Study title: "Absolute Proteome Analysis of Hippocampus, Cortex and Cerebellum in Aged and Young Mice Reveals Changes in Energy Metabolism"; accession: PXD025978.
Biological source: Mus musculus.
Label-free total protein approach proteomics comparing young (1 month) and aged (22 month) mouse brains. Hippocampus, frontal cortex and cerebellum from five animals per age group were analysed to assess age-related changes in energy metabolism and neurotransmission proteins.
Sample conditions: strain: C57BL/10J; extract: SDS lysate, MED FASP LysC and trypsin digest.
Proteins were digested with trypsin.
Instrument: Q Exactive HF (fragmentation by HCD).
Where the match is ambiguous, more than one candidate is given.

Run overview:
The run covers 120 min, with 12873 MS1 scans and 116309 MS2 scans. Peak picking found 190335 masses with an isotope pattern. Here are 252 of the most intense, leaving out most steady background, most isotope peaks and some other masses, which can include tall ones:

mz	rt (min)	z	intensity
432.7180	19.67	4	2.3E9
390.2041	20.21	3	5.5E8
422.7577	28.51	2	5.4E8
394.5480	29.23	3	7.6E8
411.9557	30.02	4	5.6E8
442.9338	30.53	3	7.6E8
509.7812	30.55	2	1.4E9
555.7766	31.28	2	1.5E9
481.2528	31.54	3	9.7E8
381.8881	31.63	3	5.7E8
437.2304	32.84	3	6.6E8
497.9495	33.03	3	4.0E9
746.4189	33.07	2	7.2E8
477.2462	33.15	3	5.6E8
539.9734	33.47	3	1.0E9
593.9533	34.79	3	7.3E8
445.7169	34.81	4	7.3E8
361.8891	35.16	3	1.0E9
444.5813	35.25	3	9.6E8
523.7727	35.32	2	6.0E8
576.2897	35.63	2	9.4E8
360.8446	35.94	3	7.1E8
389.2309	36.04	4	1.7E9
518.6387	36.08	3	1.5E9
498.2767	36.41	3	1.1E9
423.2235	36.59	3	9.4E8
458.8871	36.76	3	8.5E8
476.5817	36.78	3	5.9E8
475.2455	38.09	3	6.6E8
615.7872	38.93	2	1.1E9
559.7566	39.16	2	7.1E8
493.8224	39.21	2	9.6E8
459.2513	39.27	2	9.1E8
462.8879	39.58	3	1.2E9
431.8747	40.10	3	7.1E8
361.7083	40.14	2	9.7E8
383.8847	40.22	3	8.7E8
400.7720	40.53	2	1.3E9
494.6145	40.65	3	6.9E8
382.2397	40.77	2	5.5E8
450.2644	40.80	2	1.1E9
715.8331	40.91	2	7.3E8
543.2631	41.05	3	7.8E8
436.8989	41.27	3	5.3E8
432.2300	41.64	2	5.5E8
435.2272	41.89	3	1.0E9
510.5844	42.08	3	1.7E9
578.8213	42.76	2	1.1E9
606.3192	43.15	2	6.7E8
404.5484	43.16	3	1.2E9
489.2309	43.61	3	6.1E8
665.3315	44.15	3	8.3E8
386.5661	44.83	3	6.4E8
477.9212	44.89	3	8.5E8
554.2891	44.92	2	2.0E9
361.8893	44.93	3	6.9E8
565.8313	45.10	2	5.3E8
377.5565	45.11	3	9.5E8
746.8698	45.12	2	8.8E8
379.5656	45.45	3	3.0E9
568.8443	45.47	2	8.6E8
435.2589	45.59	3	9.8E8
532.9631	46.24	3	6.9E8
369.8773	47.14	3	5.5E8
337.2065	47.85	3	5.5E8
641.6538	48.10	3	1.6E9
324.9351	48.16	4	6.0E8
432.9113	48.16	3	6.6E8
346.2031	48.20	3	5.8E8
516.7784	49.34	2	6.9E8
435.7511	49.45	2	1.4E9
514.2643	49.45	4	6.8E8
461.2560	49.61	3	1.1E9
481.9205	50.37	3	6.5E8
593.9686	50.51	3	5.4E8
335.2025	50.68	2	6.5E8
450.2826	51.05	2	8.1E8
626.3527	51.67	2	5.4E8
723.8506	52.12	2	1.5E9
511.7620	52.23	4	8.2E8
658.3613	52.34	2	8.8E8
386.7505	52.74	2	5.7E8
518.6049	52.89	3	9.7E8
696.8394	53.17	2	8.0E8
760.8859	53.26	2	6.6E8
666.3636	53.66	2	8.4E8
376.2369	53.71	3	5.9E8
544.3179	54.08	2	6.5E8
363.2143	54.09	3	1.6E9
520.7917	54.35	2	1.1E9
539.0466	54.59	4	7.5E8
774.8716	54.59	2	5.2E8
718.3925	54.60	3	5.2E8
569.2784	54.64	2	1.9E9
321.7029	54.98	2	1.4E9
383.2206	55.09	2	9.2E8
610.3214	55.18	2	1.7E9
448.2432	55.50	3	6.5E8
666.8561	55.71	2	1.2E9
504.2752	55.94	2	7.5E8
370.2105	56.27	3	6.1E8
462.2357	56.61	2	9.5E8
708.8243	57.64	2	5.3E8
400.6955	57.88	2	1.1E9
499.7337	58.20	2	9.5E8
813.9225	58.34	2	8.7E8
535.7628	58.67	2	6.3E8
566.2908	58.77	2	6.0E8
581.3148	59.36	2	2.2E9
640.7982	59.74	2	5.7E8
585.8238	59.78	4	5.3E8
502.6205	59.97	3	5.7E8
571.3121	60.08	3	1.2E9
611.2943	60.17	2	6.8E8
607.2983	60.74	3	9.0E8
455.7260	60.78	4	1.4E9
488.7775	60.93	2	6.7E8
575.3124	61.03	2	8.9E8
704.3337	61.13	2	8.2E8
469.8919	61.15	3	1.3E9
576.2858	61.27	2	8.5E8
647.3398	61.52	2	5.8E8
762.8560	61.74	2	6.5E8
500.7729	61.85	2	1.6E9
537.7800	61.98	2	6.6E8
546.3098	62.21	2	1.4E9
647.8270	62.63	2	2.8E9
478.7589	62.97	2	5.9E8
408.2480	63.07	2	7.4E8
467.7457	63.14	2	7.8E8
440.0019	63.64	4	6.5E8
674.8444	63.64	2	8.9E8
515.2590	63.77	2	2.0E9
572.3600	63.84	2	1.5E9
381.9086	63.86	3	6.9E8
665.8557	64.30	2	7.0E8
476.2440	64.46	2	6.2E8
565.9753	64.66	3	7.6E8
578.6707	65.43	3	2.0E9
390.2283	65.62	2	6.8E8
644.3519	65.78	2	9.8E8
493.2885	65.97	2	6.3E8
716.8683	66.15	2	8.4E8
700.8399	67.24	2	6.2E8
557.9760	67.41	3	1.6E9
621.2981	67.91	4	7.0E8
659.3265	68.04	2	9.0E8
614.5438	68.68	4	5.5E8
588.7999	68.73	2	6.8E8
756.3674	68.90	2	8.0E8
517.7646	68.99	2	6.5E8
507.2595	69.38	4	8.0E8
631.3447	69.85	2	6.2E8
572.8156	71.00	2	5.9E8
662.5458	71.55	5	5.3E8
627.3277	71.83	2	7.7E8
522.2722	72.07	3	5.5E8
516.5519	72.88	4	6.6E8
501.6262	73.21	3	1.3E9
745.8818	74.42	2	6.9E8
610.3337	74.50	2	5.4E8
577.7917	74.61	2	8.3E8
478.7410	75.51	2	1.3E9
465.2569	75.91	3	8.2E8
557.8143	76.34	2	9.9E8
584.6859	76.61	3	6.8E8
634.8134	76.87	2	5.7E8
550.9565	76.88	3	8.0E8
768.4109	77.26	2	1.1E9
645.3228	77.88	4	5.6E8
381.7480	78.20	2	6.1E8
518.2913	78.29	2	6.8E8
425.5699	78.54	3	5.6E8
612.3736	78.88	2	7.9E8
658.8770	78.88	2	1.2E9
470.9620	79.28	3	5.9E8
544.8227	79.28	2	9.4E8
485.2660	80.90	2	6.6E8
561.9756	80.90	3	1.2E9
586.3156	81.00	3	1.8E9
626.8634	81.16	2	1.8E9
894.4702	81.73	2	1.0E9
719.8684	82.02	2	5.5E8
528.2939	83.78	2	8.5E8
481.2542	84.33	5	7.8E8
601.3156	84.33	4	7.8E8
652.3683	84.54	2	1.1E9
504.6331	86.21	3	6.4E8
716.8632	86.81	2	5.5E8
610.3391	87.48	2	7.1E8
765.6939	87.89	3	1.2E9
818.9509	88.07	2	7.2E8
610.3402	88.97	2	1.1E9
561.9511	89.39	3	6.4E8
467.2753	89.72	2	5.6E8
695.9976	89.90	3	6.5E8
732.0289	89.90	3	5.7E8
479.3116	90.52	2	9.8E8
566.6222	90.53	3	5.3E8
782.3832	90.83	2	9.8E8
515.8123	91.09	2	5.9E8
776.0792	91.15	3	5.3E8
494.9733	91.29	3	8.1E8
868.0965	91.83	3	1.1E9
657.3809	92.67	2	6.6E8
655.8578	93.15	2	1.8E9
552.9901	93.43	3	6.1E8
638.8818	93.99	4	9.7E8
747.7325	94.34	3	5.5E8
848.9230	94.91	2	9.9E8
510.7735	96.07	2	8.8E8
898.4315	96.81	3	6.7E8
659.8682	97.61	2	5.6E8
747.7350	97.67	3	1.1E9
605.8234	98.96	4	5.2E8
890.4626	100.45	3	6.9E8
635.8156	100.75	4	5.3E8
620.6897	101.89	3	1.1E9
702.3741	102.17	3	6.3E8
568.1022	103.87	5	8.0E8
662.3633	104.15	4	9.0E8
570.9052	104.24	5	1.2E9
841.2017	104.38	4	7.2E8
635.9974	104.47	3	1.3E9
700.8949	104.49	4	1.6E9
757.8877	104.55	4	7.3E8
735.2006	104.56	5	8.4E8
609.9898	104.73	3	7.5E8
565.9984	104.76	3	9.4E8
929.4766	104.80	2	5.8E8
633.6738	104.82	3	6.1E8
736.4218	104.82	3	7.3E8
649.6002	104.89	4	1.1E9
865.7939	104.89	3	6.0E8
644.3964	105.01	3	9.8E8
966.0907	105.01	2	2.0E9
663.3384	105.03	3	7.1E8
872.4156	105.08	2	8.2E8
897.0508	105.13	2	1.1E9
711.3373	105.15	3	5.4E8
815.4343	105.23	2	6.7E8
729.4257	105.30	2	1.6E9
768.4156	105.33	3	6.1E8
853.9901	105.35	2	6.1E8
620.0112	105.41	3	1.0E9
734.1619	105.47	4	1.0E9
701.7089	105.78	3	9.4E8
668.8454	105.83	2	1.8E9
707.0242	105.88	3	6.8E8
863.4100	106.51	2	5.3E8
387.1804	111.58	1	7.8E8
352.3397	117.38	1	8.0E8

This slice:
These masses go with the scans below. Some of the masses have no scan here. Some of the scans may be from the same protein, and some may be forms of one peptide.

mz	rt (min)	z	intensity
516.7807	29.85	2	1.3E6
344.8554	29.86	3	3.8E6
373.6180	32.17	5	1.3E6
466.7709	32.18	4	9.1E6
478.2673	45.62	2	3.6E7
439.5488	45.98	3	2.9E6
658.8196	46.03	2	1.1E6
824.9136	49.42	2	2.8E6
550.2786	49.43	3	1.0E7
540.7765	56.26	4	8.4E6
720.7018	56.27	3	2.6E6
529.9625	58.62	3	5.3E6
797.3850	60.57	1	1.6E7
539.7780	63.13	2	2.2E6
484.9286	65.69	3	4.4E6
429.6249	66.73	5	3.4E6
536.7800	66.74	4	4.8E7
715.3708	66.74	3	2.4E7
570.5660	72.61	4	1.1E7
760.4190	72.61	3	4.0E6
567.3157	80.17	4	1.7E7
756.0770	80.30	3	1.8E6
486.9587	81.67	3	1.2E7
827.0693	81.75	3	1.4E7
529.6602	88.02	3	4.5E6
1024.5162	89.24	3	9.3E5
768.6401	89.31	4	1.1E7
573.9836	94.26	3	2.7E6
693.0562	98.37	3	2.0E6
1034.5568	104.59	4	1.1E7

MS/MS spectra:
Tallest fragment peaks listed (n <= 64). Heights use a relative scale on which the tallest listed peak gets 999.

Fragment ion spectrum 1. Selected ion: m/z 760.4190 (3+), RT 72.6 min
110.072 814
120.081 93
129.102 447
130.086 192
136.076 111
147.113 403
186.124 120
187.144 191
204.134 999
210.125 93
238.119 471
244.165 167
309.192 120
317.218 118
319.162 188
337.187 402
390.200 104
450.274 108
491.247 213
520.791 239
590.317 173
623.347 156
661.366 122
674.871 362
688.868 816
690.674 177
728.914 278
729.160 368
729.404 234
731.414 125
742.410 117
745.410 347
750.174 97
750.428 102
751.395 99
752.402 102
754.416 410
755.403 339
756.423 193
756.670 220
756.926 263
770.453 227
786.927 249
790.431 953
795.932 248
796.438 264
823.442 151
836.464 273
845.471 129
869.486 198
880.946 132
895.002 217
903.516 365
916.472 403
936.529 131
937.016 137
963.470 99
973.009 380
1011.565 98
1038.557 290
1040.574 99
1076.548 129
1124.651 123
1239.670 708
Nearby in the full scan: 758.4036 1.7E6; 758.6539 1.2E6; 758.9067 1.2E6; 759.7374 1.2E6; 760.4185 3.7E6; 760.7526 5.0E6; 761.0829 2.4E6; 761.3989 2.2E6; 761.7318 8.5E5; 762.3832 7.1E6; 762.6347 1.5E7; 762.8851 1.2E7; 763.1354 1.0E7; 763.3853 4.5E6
Peptide call: TLNIRTAPGSLDHITVVTADGK
Match confidence: 0.99
Source protein: Ribosome-recycling factor, mitochondrial (Mrrf, Q9D6S7)
Fragment assignments: y1 +K at 147.113 | y2 +G at 204.134 | y3 +D at 319.162 | y4 +A at 390.200 | y5 +T at 491.247 | y6 +V at 590.317 | y8 +TV at 790.431 | y9 +I at 903.516 | y10 +H at 1040.574 | y10++ at 520.791 | y15++ at 755.403 | b7 at 770.453 | b10 +PGS at 1011.565 | b11 +L at 1124.651 | b12 +D at 1239.670 | b13++ +H at 688.868 | b14++ +I at 745.410 | b15++ +T at 795.932 | b16++ +V at 845.471 | b17++ +V at 895.002 | b20++ +TAD at 1038.557 | y1-H2O at 129.102 | y1-NH3 at 130.086 | y2-H2O at 186.124 | b15-H2O++ at 786.927 | b16-H2O++ at 836.464 | b18-H2O++ at 936.529 | b18-NH3++ at 937.016 | a2 at 187.144 | precursor-H2O+++ at 754.416 | H immonium at 110.072 | b15++ 13C at 796.438

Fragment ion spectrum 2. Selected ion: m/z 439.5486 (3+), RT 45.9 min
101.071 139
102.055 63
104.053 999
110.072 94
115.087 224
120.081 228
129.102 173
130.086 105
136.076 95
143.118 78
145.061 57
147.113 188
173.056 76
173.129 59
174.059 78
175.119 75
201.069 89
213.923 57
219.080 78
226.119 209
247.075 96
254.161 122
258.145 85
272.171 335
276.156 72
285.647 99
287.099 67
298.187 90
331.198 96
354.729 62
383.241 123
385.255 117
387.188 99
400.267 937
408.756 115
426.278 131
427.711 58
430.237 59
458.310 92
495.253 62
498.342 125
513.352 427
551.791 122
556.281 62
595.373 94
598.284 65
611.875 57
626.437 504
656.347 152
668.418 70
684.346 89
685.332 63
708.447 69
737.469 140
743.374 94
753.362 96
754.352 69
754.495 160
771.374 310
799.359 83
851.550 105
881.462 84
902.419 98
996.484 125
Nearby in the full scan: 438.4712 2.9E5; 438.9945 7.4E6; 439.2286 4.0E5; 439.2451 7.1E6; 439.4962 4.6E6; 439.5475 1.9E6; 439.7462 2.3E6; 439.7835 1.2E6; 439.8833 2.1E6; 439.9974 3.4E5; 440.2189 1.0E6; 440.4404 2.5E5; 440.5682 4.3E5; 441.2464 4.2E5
Peptide call: MRYFSNIEEK
Match confidence: 0.90
Source protein: Iron-sulfur cluster co-chaperone protein HscB (Hscb, Q8K3A0)
Fragment assignments: y1 +K at 147.113 | y2 +E at 276.156 | b4 at 598.284 | b6 +SN at 799.359 | y1-H2O at 129.102 | y1-NH3 at 130.086 | y2-H2O at 258.145 | y3-H2O at 387.188 | E immonium at 102.055 | M immonium at 104.053 | F immonium at 120.081 | Y immonium at 136.076
Probable second peptide in the scan: MDGNLRQSPQLLPRK (4+, m/z 439.00): b2 at 247.075 | y3 at 400.267 | y4 at 513.352 | y5 at 626.437 | y6 at 754.495 | y7 at 851.550 | b8 at 902.419

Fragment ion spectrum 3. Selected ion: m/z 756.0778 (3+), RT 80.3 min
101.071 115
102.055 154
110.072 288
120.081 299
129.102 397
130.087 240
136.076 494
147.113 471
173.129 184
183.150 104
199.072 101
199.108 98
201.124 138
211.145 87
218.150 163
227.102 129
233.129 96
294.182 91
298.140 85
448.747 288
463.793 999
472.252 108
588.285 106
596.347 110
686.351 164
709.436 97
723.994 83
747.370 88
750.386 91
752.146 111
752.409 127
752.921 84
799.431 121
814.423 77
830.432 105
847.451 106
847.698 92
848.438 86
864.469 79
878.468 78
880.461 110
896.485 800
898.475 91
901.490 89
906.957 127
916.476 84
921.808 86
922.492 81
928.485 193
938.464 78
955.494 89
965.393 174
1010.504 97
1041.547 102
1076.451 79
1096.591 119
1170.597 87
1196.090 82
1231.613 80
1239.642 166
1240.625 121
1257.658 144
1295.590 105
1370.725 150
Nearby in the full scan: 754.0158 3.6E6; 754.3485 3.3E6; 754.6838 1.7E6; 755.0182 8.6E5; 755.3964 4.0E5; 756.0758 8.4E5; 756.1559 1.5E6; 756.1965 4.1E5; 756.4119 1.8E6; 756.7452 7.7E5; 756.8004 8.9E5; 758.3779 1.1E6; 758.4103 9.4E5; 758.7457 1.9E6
Peptide call: SLNLRETNLESLPLVDTHSK
Match confidence: 0.90
Source protein: Vimentin (Vim, P20152)
Fragment assignments: y1 +K at 147.113 | y4 +THS at 472.252 | y6 +VD at 686.351 | y7 +L at 799.431 | y8 +P at 896.485 | y8++ at 448.747 | y10 +SL at 1096.591 | b2 +SL at 201.124 | b8 at 928.485 | b11 +LES at 1257.658 | b12 +L at 1370.725 | y1-H2O at 129.102 | y1-NH3 at 130.087 | y8-H2O at 878.468 | b3-NH3 at 298.140 | b11-H2O at 1239.642 | b11-NH3 at 1240.625 | a2 at 173.129 | E immonium at 102.055 | H immonium at 110.072

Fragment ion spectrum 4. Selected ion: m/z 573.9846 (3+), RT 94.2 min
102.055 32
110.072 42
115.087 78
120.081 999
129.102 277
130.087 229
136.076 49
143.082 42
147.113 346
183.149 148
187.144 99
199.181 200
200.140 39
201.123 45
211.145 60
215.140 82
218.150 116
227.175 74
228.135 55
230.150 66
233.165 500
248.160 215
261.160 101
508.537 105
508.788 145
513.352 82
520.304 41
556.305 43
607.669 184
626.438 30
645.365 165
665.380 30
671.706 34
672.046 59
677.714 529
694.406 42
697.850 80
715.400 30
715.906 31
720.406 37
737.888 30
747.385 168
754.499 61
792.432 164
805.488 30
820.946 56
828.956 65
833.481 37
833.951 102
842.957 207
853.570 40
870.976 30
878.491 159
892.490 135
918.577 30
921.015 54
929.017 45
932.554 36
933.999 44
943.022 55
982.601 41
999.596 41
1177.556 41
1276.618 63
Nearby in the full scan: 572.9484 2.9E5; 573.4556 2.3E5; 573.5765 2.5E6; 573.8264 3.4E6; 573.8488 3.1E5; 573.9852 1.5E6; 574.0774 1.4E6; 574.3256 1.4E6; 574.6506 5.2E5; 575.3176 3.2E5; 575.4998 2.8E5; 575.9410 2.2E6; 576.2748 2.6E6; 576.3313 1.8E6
Peptide call: AAFTAFEEVQLPRLK
Match confidence: 0.99
Source protein: Coiled-coil domain-containing protein 124 (Ccdc124, Q9D8X2)
Fragment assignments: y1 +K at 147.113 | y4 +PRL at 513.352 | y5 +L at 626.438 | y6 +Q at 754.499 | y7 +V at 853.570 | y8 +E at 982.601 | y11++ +AFE at 665.380 | y12++ +T at 715.906 | b2 +AA at 143.082 | y1-H2O at 129.102 | y1-NH3 at 130.087 | y3-NH3++ at 200.140 | a2 at 115.087 | E immonium at 102.055 | F immonium at 120.081

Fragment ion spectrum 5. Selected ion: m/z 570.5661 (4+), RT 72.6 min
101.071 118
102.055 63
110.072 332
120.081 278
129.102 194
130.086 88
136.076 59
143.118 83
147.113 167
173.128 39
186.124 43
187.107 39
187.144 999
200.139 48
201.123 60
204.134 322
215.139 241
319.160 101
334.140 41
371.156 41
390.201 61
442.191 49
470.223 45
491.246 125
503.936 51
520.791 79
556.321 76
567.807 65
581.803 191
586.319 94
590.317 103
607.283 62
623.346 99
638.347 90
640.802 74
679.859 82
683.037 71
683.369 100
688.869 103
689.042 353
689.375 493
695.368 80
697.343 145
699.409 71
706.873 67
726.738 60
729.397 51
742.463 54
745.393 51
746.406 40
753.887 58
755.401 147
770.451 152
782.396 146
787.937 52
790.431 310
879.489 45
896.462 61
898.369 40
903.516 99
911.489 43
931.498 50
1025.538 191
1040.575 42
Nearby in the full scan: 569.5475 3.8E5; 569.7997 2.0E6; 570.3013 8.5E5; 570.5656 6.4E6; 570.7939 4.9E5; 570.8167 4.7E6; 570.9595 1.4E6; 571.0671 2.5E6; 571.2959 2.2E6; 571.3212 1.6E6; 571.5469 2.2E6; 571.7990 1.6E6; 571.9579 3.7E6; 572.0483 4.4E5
Same neutral mass as scan 1, at another charge and at about the same time. The peaks in common include scan 1's y4, y5, y6, y8, y9, y10, y10++ and y15++.
Peptide call: TLNIRTAPGSLDHITVVTADGK
Match confidence: 0.99
Source protein: Ribosome-recycling factor, mitochondrial (Mrrf, Q9D6S7)
Fragment assignments: y1 +K at 147.113 | y2 +G at 204.134 | y3 +D at 319.160 | y4 +A at 390.201 | y5 +T at 491.246 | y6 +V at 590.317 | y8 +TV at 790.431 | y9 +I at 903.516 | y10 +H at 1040.575 | y10++ at 520.791 | y14++ at 706.873 | y15++ +P at 755.401 | y15+++ at 503.936 | y20+++ at 689.042 | y21+++ +L at 726.738 | b2 +TL at 215.139 | b6 at 699.409 | b7 +A at 770.451 | b13++ at 688.869 | y1-H2O at 129.102 | y1-NH3 at 130.086 | y2-H2O at 186.124 | y2-NH3 at 187.107 | b13-H2O++ at 679.859 | a2 at 187.144 | a7 at 742.463 | int(SL-CO) at 173.128 | int(SL) at 201.123 | int(PGSLD) at 470.223 | int(PGSLDH) at 607.283 | H immonium at 110.072 | y20+++ 13C at 689.375

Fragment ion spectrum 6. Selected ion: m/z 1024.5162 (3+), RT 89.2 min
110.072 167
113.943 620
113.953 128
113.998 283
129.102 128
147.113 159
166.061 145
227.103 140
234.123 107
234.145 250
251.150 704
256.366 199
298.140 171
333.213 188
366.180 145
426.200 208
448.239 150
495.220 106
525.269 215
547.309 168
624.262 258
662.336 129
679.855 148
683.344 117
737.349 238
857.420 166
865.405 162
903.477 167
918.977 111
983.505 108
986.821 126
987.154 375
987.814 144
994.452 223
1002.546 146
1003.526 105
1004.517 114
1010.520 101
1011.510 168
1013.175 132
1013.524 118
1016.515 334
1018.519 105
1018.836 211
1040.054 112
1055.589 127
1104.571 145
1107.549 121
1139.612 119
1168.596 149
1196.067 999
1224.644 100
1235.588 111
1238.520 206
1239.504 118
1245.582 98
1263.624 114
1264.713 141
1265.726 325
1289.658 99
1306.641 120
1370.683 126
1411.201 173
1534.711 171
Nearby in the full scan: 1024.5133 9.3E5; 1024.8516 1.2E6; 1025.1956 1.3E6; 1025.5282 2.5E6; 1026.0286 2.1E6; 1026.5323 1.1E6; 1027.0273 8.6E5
Peptide call: LHDEEIQELQAQIQEQHVQIDVDVSK
Match confidence: 0.99
Source protein: Vimentin (Vim, P20152)
Fragment assignments: y1 +K at 147.113 | y2 +S at 234.145 | y3 +V at 333.213 | y4 +D at 448.239 | y5 +V at 547.309 | y6 +D at 662.336 | y8 +QI at 903.477 | y9 +V at 1002.546 | y10 +H at 1139.612 | y16++ at 918.977 | y21++ at 1224.644 | y24++ +DEE at 1411.201 | y25+++ +H at 986.821 | b2 +LH at 251.150 | b3 +D at 366.180 | b4 +E at 495.220 | b5 +E at 624.262 | b6 +I at 737.349 | b7 +Q at 865.405 | b8 +E at 994.452 | b10 +LQ at 1235.588 | b11 +A at 1306.641 | y1-H2O at 129.102 | precursor-H2O+++ at 1018.519 | precursor-NH3+++ at 1018.836 | H immonium at 110.072 | y25+++ 13C at 987.154

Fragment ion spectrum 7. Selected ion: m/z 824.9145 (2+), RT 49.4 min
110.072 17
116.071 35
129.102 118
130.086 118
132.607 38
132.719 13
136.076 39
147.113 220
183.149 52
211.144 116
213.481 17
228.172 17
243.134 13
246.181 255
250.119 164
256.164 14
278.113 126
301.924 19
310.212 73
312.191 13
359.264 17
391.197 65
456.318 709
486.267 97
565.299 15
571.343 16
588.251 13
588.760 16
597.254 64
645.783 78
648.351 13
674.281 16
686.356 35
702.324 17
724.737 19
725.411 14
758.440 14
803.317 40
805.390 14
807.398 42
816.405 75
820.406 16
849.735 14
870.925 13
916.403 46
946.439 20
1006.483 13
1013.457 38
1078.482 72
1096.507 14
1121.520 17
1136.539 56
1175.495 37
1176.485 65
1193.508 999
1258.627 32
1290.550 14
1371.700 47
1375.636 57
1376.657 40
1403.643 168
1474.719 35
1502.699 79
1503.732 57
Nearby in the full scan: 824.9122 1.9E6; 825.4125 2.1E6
Peptide call: NYIEERSGEDPLVK
Match confidence: 0.99
Source protein: Guanine nucleotide-binding protein G(I)/G(S)/G(O) subunit gamma-11 (Gng11, P61953)
Fragment assignments: y1 +K at 147.113 | y2 +V at 246.181 | y3 +L at 359.264 | y4 +P at 456.318 | y5 +D at 571.343 | y10++ at 565.299 | y11 +E at 1258.627 | y12 +I at 1371.700 | y12++ at 686.356 | b2 +NY at 278.113 | b3 +I at 391.197 | b6 +EER at 805.390 | b9 +SGE at 1078.482 | b10 +D at 1193.508 | b10++ at 597.254 | b11 +P at 1290.550 | b11++ at 645.783 | b12 +L at 1403.643 | b12++ at 702.324 | b13 +V at 1502.699 | y1-H2O at 129.102 | y1-NH3 at 130.086 | y2-H2O at 228.172 | b10-H2O at 1175.495 | b10-NH3 at 1176.485 | b10-H2O++ at 588.251 | a2 at 250.119 | a13 at 1474.719 | precursor-NH3++ at 816.405 | int(PL-CO) at 183.149 | int(PL) at 211.144 | int(IE) at 243.134 | int(PLV) at 310.212 | Y immonium at 136.076

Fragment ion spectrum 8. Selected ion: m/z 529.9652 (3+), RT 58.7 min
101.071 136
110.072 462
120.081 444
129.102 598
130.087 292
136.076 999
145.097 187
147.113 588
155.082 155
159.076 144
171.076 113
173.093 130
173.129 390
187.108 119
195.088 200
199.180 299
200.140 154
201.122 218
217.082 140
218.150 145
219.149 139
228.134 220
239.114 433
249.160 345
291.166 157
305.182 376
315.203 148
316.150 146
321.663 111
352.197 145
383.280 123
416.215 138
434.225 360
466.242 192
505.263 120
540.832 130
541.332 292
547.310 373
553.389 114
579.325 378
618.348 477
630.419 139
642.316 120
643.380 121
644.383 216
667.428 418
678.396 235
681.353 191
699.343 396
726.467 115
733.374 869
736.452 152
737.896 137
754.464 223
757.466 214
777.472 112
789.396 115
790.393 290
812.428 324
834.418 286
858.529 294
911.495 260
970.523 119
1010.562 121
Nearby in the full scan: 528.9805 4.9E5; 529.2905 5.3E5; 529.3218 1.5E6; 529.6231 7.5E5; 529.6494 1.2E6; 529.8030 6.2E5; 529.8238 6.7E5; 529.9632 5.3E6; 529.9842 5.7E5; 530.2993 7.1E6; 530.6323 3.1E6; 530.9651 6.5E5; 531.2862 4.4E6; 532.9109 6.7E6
Peptide call: LLRLGNSTDALESAK
Match confidence: 0.99
Source protein: Peroxisomal membrane protein 11B (Pex11b, Q9Z210)
Fragment assignments: y1 +K at 147.113 | y2 +A at 218.150 | y3 +S at 305.182 | y4 +E at 434.225 | y5 +L at 547.310 | y6 +A at 618.348 | y7 +D at 733.374 | y8 +T at 834.418 | y13++ at 681.353 | y14++ +L at 737.896 | b3 +LLR at 383.280 | b5 +LG at 553.389 | b6 +N at 667.428 | b7 +S at 754.464 | b9 +TD at 970.523 | y1-H2O at 129.102 | y1-NH3 at 130.087 | y2-H2O at 200.140 | y2-NH3 at 201.122 | y4-H2O at 416.215 | b7-H2O at 736.452 | a2 at 199.180 | a7 at 726.467

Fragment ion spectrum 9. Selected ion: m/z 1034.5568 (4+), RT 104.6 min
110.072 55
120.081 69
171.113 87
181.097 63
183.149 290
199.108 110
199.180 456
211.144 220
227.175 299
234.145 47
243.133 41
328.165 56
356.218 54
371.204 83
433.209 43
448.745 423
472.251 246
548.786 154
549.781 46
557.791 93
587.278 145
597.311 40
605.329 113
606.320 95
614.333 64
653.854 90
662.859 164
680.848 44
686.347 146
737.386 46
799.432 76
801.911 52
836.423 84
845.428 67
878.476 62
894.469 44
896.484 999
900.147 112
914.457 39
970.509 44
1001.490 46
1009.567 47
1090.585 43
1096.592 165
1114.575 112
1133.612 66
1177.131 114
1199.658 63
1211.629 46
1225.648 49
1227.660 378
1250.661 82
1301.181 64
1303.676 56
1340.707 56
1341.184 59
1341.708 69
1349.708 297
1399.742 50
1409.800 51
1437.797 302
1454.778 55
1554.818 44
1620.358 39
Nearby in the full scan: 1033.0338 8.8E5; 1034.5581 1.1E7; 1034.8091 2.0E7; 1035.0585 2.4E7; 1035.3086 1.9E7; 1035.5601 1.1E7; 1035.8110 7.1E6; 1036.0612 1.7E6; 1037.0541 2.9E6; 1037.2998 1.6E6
Compared with scan 3, this peptide measures about 1868.99 Da heavier. Shared peaks include that scan's y4, y6, y7, y8, y8++ and y10.
Peptide call: LLEGEESRISLPLPTFSSLNLRETNLESLPLVDTHSK
Match confidence: 0.99
Source protein: Vimentin (Vim, P20152)
Fragment assignments: y2 +SK at 234.145 | y3 +H at 371.204 | y4 +T at 472.251 | y5 +D at 587.278 | y6 +V at 686.347 | y7 +L at 799.432 | y8 +P at 896.484 | y8++ at 448.745 | y9 +L at 1009.567 | y10 +S at 1096.592 | y11 +E at 1225.648 | y20++ at 1133.612 | y21++ +S at 1177.131 | y22++ +F at 1250.661 | y23++ +T at 1301.181 | y24++ +P at 1349.708 | y24+++ at 900.147 | y26++ +PL at 1454.778 | y35+++ at 1303.676 | b2 +LL at 227.175 | b3 +E at 356.218 | b8 at 914.457 | b10 +IS at 1114.575 | b10++ at 557.791 | b11 +L at 1227.660 | b11++ at 614.333 | b12++ +P at 662.859 | b13 +L at 1437.797 | b29++ at 1620.358 | y8-H2O at 878.476 | y24-H2O++ at 1340.707 | y24-NH3++ at 1341.184 | b10-H2O++ at 548.786 | b11-H2O++ at 605.329 | b12-H2O++ at 653.854 | b18-NH3++ at 970.509 | a2 at 199.180 | a11 at 1199.658 | a13 at 1409.800 | int(PT-CO) at 171.113 | int(PT-H2O) at 181.097 | int(LP-CO) at 183.149 | int(PT) at 199.108 | int(LP) at 211.144 | int(LE) at 243.133 | int(PTFS) at 433.209 | H immonium at 110.072 | F immonium at 120.081

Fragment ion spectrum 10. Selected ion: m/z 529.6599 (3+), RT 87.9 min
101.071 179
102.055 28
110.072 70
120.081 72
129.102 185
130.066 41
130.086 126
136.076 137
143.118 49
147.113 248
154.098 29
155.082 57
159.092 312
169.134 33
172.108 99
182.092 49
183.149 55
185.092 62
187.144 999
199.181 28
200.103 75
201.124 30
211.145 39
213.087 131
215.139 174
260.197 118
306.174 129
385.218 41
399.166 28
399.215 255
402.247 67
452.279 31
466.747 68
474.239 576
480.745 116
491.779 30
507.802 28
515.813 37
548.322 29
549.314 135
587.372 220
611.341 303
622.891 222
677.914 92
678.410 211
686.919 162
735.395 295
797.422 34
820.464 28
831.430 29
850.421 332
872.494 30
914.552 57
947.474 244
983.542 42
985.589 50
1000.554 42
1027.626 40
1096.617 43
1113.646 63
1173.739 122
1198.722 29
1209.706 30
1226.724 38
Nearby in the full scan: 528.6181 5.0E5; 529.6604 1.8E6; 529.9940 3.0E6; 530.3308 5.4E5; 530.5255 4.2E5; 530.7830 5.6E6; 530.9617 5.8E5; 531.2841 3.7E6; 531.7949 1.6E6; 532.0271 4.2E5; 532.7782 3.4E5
Peptide call: TLQAPLTRGLYLLK
Match confidence: 0.90
Source protein: Iron-sulfur cluster co-chaperone protein HscB (Hscb, Q8K3A0)
Fragment assignments: y1 +K at 147.113 | y2 +L at 260.197 | y3++ +L at 187.144 | y10 at 1173.739 | y10++ at 587.372 | y11++ +A at 622.891 | y12++ +Q at 686.919 | b2 +TL at 215.139 | y1-H2O at 129.102 | y1-NH3 at 130.086 | y12-H2O++ at 677.914 | y12-NH3++ at 678.410 | Q immonium at 101.071 | Y immonium at 136.076

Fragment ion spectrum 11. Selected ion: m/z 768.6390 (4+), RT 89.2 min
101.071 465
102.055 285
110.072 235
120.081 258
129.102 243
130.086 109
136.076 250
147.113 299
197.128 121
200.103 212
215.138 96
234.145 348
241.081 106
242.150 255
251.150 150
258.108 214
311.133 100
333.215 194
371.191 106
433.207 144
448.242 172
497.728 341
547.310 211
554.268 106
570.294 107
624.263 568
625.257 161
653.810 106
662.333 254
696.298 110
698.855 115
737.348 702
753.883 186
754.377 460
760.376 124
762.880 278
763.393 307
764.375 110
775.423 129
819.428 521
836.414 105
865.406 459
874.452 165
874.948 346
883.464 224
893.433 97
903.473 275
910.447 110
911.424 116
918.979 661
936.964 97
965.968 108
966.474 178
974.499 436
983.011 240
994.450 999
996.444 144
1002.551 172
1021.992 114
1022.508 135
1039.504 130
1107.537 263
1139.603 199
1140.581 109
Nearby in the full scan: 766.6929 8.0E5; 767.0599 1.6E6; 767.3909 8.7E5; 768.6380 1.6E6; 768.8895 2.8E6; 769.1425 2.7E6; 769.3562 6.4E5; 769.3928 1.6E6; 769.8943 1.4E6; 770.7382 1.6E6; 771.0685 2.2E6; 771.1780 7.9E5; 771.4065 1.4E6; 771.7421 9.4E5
The same neutral mass as scan 6, at another charge and at about the same time. Shared peaks include scan 6's y3, y4, y5, y6, y8, y9, y10 and y16++.
Peptide call: LHDEEIQELQAQIQEQHVQIDVDVSK
Match confidence: 0.99
Source protein: Vimentin (Vim, P20152)
Fragment assignments: y1 +K at 147.113 | y2 +S at 234.145 | y3 +V at 333.215 | y4 +D at 448.242 | y5 +V at 547.310 | y6 +D at 662.333 | y7 +I at 775.423 | y8 +Q at 903.473 | y9 +V at 1002.551 | y10 +H at 1139.603 | y12++ +EQ at 698.855 | y13++ +Q at 762.880 | y14++ +I at 819.428 | y15++ +Q at 883.464 | y16++ +A at 918.979 | y17++ +Q at 983.011 | b2 +LH at 251.150 | b5 +DEE at 624.263 | b6 +I at 737.348 | b7 +Q at 865.406 | b7++ at 433.207 | b8 +E at 994.450 | b8++ at 497.728 | b9 +L at 1107.537 | b9++ at 554.268 | b11++ +QA at 653.810 | y1-H2O at 129.102 | y1-NH3 at 130.086 | y13-H2O++ at 753.883 | y13-NH3++ at 754.377 | y15-H2O++ at 874.452 | y15-NH3++ at 874.948 | y17-NH3++ at 974.499 | precursor-NH3++++ at 764.375 | int(QA) at 200.103 | int(IQ) at 242.150 | int(QE) at 258.108 | int(EIQ) at 371.191 | Q immonium at 101.071 | E immonium at 102.055 | H immonium at 110.072

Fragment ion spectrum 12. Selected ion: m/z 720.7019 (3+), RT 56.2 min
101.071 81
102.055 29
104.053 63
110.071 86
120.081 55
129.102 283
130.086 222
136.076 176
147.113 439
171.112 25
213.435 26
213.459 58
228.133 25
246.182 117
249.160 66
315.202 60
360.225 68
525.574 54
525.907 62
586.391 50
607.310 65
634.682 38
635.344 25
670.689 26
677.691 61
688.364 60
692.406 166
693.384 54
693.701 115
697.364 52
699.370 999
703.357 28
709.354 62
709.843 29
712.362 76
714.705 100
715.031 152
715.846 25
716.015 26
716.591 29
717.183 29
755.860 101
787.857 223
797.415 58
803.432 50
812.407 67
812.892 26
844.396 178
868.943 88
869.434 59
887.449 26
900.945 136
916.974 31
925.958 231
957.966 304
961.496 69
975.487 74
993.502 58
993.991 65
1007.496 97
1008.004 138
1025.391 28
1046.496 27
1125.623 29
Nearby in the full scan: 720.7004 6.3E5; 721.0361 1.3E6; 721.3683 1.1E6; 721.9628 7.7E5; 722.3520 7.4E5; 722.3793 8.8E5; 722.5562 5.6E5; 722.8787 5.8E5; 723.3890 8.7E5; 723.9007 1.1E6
Peptide call: EEM[+15.9949]ARHLREYQDLLNVK
Match confidence: 0.90
Source protein: Vimentin (Vim, P20152)
Fragment assignments: y1 +K at 147.113 | y2 +V at 246.182 | y3 +N at 360.225 | y5 +LL at 586.391 | y16+++ at 677.691 | b12++ at 787.857 | b13++ +L at 844.396 | b14++ +L at 900.945 | b15++ +N at 957.966 | b16++ +V at 1007.496 | y1-H2O at 129.102 | y1-NH3 at 130.086 | a1 at 102.055 | precursor-CH4SO+++ at 699.370 | precursor-H2O+++ at 714.705 | precursor-NH3+++ at 715.031 | Q immonium at 101.071 | M immonium at 104.053 | H immonium at 110.071 | Y immonium at 136.076 | b16++ 13C at 1008.004

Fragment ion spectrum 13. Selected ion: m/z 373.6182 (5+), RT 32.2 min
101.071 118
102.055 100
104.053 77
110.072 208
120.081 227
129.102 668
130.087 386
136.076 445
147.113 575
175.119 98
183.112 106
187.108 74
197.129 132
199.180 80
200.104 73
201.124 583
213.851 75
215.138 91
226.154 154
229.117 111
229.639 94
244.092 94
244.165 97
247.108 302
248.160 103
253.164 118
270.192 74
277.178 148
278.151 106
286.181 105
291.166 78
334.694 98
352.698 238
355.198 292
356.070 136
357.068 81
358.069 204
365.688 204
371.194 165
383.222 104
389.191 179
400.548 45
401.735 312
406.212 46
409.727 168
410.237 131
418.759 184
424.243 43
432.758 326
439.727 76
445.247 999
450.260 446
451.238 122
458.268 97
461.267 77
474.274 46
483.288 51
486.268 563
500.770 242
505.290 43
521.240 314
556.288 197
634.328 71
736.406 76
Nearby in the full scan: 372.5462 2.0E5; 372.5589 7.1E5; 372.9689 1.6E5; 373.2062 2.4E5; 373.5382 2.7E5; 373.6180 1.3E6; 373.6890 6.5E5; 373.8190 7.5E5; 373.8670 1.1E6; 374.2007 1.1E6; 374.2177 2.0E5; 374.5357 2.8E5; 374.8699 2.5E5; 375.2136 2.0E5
Peptide call: KPNATRPVTPPRGMITK
Match confidence: 0.99
Source protein: Serine/threonine-protein phosphatase PP1-gamma catalytic subunit (Ppp1cc, P63087)
Fragment assignments: y1 +K at 147.113 | y2 +T at 248.160 | y7++ at 401.735 | y8++ +P at 450.260 | b2 +KP at 226.154 | b6++ at 334.694 | b7++ +P at 383.222 | b8++ +V at 432.758 | b9++ +T at 483.288 | b13+++ at 458.268 | y1-H2O at 129.102 | y1-NH3 at 130.087 | y4-H2O at 474.274 | b8-NH3++ at 424.243 | M immonium at 104.053

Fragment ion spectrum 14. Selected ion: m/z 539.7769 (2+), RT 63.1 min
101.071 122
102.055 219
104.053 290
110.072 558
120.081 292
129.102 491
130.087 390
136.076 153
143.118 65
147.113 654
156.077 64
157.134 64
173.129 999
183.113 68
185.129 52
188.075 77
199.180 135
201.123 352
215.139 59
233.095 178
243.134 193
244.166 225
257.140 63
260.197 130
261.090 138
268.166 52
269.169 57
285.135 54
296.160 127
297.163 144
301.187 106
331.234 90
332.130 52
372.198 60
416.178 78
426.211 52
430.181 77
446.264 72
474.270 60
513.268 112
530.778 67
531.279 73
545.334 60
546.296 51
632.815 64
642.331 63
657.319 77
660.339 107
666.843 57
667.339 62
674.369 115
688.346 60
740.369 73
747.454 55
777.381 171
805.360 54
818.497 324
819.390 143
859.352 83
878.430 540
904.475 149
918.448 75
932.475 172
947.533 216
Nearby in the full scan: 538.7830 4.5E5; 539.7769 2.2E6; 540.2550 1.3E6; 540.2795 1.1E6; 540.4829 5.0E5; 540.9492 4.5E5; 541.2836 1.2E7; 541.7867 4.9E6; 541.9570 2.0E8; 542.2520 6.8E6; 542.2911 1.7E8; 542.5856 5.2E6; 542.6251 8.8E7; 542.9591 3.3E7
Peptide call: SLTCEVDALK
Match confidence: 0.99
Source protein: Vimentin (Vim, P20152)
Fragment assignments: y1 +K at 147.113 | y2 +L at 260.197 | y3 +A at 331.234 | y4 +D at 446.264 | y5 +V at 545.334 | y6 +E at 674.369 | y7 +C at 777.381 | y8 +T at 878.430 | b2 +SL at 201.123 | y1-H2O at 129.102 | y1-NH3 at 130.087 | b2-H2O at 183.113 | a2 at 173.129 | int(CEV) at 332.130 | E immonium at 102.055

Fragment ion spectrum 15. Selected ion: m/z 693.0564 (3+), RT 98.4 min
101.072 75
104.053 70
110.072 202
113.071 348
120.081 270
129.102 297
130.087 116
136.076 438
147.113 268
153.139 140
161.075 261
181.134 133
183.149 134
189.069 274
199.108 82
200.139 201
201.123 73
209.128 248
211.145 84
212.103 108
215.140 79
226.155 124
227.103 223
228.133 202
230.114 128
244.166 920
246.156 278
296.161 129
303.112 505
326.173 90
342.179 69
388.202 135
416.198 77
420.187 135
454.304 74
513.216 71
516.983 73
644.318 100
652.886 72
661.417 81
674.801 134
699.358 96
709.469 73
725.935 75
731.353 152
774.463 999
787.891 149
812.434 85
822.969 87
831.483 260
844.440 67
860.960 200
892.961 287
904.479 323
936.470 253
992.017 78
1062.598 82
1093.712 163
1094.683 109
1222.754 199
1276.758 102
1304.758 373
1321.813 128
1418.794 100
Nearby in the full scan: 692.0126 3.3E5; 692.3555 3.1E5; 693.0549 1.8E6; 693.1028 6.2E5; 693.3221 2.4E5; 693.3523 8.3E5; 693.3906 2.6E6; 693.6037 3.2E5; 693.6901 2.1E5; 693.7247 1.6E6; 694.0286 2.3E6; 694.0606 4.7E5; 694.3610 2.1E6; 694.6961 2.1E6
Peptide call: GMNLNPEVEGTLIRVPIPK
Match confidence: 0.99
Source protein: Ribosome-recycling factor, mitochondrial (Mrrf, Q9D6S7)
Fragment assignments: y1 +K at 147.113 | y2 +P at 244.166 | y4 +PI at 454.304 | y6 +RV at 709.469 | y10 at 1093.712 | y11 +E at 1222.754 | y12 +V at 1321.813 | y12++ at 661.417 | y13++ +E at 725.935 | y14++ +P at 774.463 | y15++ +N at 831.483 | b2 +GM at 189.069 | b3 +N at 303.112 | b4 +L at 416.198 | b15++ at 812.434 | b16++ +P at 860.960 | y1-H2O at 129.102 | y1-NH3 at 130.087 | y2-H2O at 226.155 | y15-NH3++ at 822.969 | b5-NH3 at 513.216 | a2 at 161.075 | a4 at 388.202 | int(PI-CO) at 183.149 | int(PE-CO) at 199.108 | int(NL-CO) at 200.139 | int(PI) at 211.145 | int(NP) at 212.103 | int(TL) at 215.140 | int(PE) at 227.103 | int(NL) at 228.133 | int(PEV) at 326.173 | int(NLN) at 342.179 | M immonium at 104.053

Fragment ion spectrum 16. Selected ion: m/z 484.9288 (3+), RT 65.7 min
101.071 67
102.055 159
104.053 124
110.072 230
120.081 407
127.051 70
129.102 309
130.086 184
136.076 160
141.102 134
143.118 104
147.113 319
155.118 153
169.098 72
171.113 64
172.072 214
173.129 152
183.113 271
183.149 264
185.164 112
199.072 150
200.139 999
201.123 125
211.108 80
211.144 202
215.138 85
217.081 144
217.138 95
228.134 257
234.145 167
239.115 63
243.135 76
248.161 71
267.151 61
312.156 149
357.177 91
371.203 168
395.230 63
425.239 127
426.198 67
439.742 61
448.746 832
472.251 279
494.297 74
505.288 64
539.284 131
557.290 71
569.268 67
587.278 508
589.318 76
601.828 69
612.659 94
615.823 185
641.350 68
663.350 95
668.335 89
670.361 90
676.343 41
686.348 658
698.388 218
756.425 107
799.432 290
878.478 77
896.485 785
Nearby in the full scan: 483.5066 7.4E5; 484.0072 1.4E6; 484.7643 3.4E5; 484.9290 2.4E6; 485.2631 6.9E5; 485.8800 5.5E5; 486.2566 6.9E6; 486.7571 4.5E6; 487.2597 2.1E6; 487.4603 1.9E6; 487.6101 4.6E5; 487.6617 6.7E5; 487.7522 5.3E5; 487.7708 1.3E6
Against scan 3, the neutral mass is about 813.45 Da lighter. Shared peaks include that scan's y1, y4, y6, y7, y8 and y8++. Moved by the same mass: that scan's b12 to 557.290 (b5 here).
Peptide call: NLESLPLVDTHSK
Match confidence: 0.99
Source protein: Vimentin (Vim, P20152)
Fragment assignments: y1 +K at 147.113 | y2 +S at 234.145 | y3 +H at 371.203 | y4 +T at 472.251 | y5 +D at 587.278 | y6 +V at 686.348 | y7 +L at 799.432 | y8 +P at 896.485 | y8++ at 448.746 | y9++ +L at 505.288 | b2 +NL at 228.134 | b3 +E at 357.177 | b5 +SL at 557.290 | y1-H2O at 129.102 | y1-NH3 at 130.086 | y5-H2O at 569.268 | y6-H2O at 668.335 | y8-H2O at 878.478 | y8-H2O++ at 439.742 | b2-NH3 at 211.108 | b4-H2O at 426.198 | b5-H2O at 539.284 | a2 at 200.139 | int(SL-CO) at 173.129 | int(SL-H2O) at 183.113 | int(LP-CO) at 183.149 | int(ES-H2O) at 199.072 | int(SL) at 201.123 | int(LP) at 211.144 | int(LE-CO) at 215.138 | int(ES) at 217.081 | int(TH) at 239.115 | int(LE) at 243.135 | int(PLVD) at 425.239 | int(PLVDTH) at 663.350 | E immonium at 102.055 | H immonium at 110.072

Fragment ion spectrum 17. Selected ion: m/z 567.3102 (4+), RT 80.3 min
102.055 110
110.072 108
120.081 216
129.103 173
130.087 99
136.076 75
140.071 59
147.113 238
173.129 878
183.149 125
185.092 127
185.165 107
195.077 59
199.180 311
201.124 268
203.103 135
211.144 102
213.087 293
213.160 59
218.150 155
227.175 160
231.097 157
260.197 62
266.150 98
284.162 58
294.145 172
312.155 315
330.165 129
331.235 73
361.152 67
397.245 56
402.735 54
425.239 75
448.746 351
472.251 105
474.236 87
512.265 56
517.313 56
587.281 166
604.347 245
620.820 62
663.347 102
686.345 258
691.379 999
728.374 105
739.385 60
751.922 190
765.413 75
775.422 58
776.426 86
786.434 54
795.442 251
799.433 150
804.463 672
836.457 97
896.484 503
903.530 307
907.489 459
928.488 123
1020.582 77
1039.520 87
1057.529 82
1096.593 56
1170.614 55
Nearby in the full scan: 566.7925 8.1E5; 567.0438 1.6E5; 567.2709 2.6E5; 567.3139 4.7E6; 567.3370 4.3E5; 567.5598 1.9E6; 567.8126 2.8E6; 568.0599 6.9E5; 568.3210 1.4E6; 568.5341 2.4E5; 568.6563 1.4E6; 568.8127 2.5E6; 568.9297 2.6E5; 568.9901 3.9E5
Same neutral mass as scan 3, in a different charge state and at about the same time. Recurring here: scan 3's b8, y1, y4, y6, y7, y8, y8++ and y10.
Peptide call: SLNLRETNLESLPLVDTHSK
Match confidence: 0.90
Source protein: Vimentin (Vim, P20152)
Fragment assignments: y1 +K at 147.113 | y4 +THS at 472.251 | y5 +D at 587.281 | y5++ at 294.145 | y6 +V at 686.345 | y7 +L at 799.433 | y8 +P at 896.484 | y8++ at 448.746 | y10 +SL at 1096.593 | b2 +SL at 201.124 | b8 at 928.488 | b10 +LE at 1170.614 | y1-H2O at 129.103 | y1-NH3 at 130.087 | b11-NH3++ at 620.820 | a2 at 173.129 | int(LES-H2O) at 312.155 | int(LES) at 330.165 | int(PLVD) at 425.239 | int(PLVDTH) at 663.347 | E immonium at 102.055 | H immonium at 110.072

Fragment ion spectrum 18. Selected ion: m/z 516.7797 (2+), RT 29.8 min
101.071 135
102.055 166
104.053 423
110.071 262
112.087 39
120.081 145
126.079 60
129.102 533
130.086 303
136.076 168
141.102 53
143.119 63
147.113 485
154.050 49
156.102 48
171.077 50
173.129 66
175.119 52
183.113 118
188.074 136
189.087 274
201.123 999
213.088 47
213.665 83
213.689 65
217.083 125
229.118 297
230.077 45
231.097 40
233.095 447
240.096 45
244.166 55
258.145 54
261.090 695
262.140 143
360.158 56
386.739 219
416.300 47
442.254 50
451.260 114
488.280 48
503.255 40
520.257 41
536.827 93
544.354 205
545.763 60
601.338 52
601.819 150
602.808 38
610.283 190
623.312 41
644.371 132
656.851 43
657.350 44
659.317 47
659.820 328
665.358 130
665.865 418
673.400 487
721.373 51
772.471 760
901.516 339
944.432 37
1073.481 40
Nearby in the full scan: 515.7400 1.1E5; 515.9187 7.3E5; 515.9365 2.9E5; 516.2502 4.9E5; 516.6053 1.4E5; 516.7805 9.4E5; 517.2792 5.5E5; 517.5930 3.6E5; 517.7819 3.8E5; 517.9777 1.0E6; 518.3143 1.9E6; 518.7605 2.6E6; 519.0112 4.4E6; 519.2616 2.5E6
Peptide call: MEVEQLRK
Match confidence: 0.99
Source protein: Guanine nucleotide-binding protein G(I)/G(S)/G(O) subunit gamma-11 (Gng11, P61953)
Fragment assignments: y1 +K at 147.113 | y3 +LR at 416.300 | y4 +Q at 544.354 | y5 +E at 673.400 | y6 +V at 772.471 | y6++ at 386.739 | y7 +E at 901.516 | y7++ at 451.260 | b2 +ME at 261.090 | b3 +V at 360.158 | y1-H2O at 129.102 | y1-NH3 at 130.086 | y7-H2O++ at 442.254 | a2 at 233.095 | int(EV-CO) at 201.123 | int(EV) at 229.118 | Q immonium at 101.071 | E immonium at 102.055 | M immonium at 104.053 | R-NH3 immonium at 112.087

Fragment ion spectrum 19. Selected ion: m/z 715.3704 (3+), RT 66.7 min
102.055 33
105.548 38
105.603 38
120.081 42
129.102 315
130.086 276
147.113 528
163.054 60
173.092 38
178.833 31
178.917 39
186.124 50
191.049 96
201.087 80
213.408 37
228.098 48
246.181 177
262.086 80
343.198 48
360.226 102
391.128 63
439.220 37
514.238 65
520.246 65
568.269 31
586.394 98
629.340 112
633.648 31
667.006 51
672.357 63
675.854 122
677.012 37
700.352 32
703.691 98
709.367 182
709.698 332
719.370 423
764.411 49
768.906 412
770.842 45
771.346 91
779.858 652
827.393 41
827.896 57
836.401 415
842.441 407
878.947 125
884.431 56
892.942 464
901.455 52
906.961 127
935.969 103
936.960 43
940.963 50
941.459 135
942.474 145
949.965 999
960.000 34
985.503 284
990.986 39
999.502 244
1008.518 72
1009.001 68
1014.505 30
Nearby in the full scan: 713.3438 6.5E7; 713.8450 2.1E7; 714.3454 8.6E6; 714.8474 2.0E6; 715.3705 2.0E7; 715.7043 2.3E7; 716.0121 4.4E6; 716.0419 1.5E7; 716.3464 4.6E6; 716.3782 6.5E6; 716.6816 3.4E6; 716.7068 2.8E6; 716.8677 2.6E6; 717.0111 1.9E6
Against scan 12, this peptide measures about 15.99 Da lighter. Recurring here: that scan's y1, y2, y3 and y5. Moved by the same mass, divided by the ion's charge: that scan's b12++ to 779.858, b13++ to 836.401, b14++ to 892.942, b15++ to 949.965, b16++ to 999.502.
Peptide call: EEMARHLREYQDLLNVK
Match confidence: 0.90
Source protein: Vimentin (Vim, P20152)
Fragment assignments: y1 +K at 147.113 | y2 +V at 246.181 | y3 +N at 360.226 | y5 +LL at 586.394 | y15+++ at 629.340 | y16+++ +E at 672.357 | b12++ at 779.858 | b13++ +L at 836.401 | b14++ +L at 892.942 | b15++ +N at 949.965 | b16++ +V at 999.502 | y1-H2O at 129.102 | y1-NH3 at 130.086 | y3-NH3 at 343.198 | b9-NH3++ at 568.269 | b12-NH3++ at 771.346 | b13-H2O++ at 827.393 | b14-NH3++ at 884.431 | b15-H2O++ at 940.963 | b15-NH3++ at 941.459 | b16-NH3++ at 990.986 | a1 at 102.055 | precursor-H2O+++ at 709.367 | precursor-NH3+++ at 709.698 | b13-H2O++ 13C at 827.896

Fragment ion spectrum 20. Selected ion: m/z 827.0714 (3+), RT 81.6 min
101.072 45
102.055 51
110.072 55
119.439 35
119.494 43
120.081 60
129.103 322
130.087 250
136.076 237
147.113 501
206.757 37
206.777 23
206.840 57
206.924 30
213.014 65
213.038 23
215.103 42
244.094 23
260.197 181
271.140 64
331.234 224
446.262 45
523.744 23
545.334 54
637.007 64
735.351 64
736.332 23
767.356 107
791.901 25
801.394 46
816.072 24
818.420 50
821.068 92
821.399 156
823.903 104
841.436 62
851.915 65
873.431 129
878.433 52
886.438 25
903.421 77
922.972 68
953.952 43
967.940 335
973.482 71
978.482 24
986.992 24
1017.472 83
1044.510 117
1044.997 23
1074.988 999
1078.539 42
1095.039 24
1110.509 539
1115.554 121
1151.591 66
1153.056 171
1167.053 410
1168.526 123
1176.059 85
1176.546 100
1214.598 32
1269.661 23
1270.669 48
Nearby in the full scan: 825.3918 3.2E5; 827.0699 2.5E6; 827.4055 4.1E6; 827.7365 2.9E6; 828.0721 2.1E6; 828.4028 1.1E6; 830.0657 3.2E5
Relative to scan 14, the neutral mass is about 1400.65 Da heavier. Shared peaks include scan 14's y1, y2, y3, y4, y5 and y8.
Peptide call: [-17.0265]-QESNEYRRQVQSLTCEVDALK
Match confidence: 0.99
Source protein: Vimentin (Vim, P20152)
Fragment assignments: y1 +K at 147.113 | y2 +L at 260.197 | y3 +A at 331.234 | y4 +D at 446.262 | y5 +V at 545.334 | y8 +TCE at 878.433 | y10 +SL at 1078.539 | b8++ at 523.744 | b13++ at 801.394 | b14++ +T at 851.915 | b15++ +C at 903.421 | b16++ +E at 967.940 | b17++ +V at 1017.472 | b18++ +D at 1074.988 | b19++ +A at 1110.509 | b20++ +L at 1167.053 | y1-H2O at 129.103 | y1-NH3 at 130.087 | y20-NH3++ at 1176.059 | b12-NH3++ at 736.332 | precursor-H2O+++ at 821.068 | precursor-NH3+++ at 821.399 | int(VD) at 215.103 | int(NE) at 244.094 | Q immonium at 101.072 | E immonium at 102.055 | Y immonium at 136.076

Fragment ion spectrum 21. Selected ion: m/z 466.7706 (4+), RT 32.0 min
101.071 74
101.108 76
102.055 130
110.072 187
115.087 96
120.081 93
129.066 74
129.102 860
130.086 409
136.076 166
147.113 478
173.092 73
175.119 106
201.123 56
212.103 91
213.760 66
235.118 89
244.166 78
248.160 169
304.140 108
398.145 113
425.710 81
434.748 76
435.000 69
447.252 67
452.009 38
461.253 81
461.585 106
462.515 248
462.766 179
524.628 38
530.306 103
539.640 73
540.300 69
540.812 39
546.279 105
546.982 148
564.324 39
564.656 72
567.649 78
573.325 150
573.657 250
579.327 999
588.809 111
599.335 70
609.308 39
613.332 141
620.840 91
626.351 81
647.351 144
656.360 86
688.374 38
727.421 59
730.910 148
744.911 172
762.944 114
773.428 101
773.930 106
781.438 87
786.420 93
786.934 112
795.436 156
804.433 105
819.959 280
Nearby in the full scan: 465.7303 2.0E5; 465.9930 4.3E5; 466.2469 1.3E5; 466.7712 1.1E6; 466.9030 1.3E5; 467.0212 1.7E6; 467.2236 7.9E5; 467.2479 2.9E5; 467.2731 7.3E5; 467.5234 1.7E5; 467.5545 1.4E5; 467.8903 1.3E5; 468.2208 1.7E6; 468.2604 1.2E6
Peptide call: KPNATRPVTPPRGMITK
Match confidence: 0.90
Source protein: Serine/threonine-protein phosphatase PP1-gamma catalytic subunit (Ppp1cc, P63087)
Fragment assignments: y1 +K at 147.113 | y2 +T at 248.160 | y13++ at 727.421 | y14++ +A at 762.944 | y15++ +N at 819.959 | y16+++ +P at 579.327 | y16++++ at 434.748 | b15+++ at 539.640 | b16+++ +T at 573.325 | y1-H2O at 129.102 | y1-NH3 at 130.086 | a1 at 101.108 | precursor-NH3++++ at 462.515 | int(PRGMIT) at 656.360 | y16++++ 13C at 435.000 | precursor-NH3++++ 13C at 462.766 | b16+++ 13C at 573.657

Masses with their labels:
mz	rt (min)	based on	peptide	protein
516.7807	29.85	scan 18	MEVEQLRK	Gng11
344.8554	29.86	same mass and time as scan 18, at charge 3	MEVEQLRK	Gng11
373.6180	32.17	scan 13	KPNATRPVTPPRGMITK	Ppp1cc
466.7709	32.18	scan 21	KPNATRPVTPPRGMITK	Ppp1cc
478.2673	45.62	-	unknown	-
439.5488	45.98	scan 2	MRYFSNIEEK	Hscb
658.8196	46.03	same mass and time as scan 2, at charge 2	MRYFSNIEEK	Hscb
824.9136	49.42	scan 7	NYIEERSGEDPLVK	Gng11
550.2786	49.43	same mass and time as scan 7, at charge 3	NYIEERSGEDPLVK	Gng11
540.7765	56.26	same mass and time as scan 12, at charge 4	EEM[+15.9949]ARHLREYQDLLNVK	Vim
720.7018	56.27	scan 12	EEM[+15.9949]ARHLREYQDLLNVK	Vim
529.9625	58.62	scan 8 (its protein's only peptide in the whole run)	LLRLGNSTDALESAK	Pex11b (rests on one peptide)
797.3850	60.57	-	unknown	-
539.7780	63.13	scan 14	SLTCEVDALK	Vim
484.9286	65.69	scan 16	NLESLPLVDTHSK	Vim
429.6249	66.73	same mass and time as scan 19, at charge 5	EEMARHLREYQDLLNVK	Vim
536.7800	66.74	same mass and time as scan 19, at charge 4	EEMARHLREYQDLLNVK	Vim
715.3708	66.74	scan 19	EEMARHLREYQDLLNVK	Vim
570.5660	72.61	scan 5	TLNIRTAPGSLDHITVVTADGK	Mrrf
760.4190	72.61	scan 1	TLNIRTAPGSLDHITVVTADGK	Mrrf
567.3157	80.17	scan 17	SLNLRETNLESLPLVDTHSK	Vim
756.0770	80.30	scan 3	SLNLRETNLESLPLVDTHSK	Vim
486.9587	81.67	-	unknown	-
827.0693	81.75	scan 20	[-17.0265]-QESNEYRRQVQSLTCEVDALK	Vim
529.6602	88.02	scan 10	TLQAPLTRGLYLLK	Hscb
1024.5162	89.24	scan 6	LHDEEIQELQAQIQEQHVQIDVDVSK	Vim
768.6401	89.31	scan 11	LHDEEIQELQAQIQEQHVQIDVDVSK	Vim
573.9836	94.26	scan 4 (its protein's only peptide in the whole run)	AAFTAFEEVQLPRLK	Ccdc124 (rests on one peptide)
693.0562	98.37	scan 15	GMNLNPEVEGTLIRVPIPK	Mrrf
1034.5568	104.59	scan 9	LLEGEESRISLPLPTFSSLNLRETNLESLPLVDTHSK	Vim

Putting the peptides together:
- Scans 1, 5 and 15: 2 peptides of Ribosome-recycling factor, mitochondrial (Mrrf, Q9D6S7). These scans cover residues 106-127 and 166-184 of its 262 residues.
- Scans 2 and 10: 2 peptides of Iron-sulfur cluster co-chaperone protein HscB (Hscb, Q8K3A0). These scans cover residues 129-142 and 217-226 of its 234 residues.
- Scans 3, 6, 9, 11, 12, 14, 16, 17, 19 and 20: 7 peptides of Vimentin (Vim, P20152). These scans cover residues 237-262, 314-334, 374-390 and 403-439 of its 466 residues.
- Scans 7 and 18: 2 peptides of Guanine nucleotide-binding protein G(I)/G(S)/G(O) subunit gamma-11 (Gng11, P61953). These scans cover residues 17-24 and 42-55 of its 73 residues.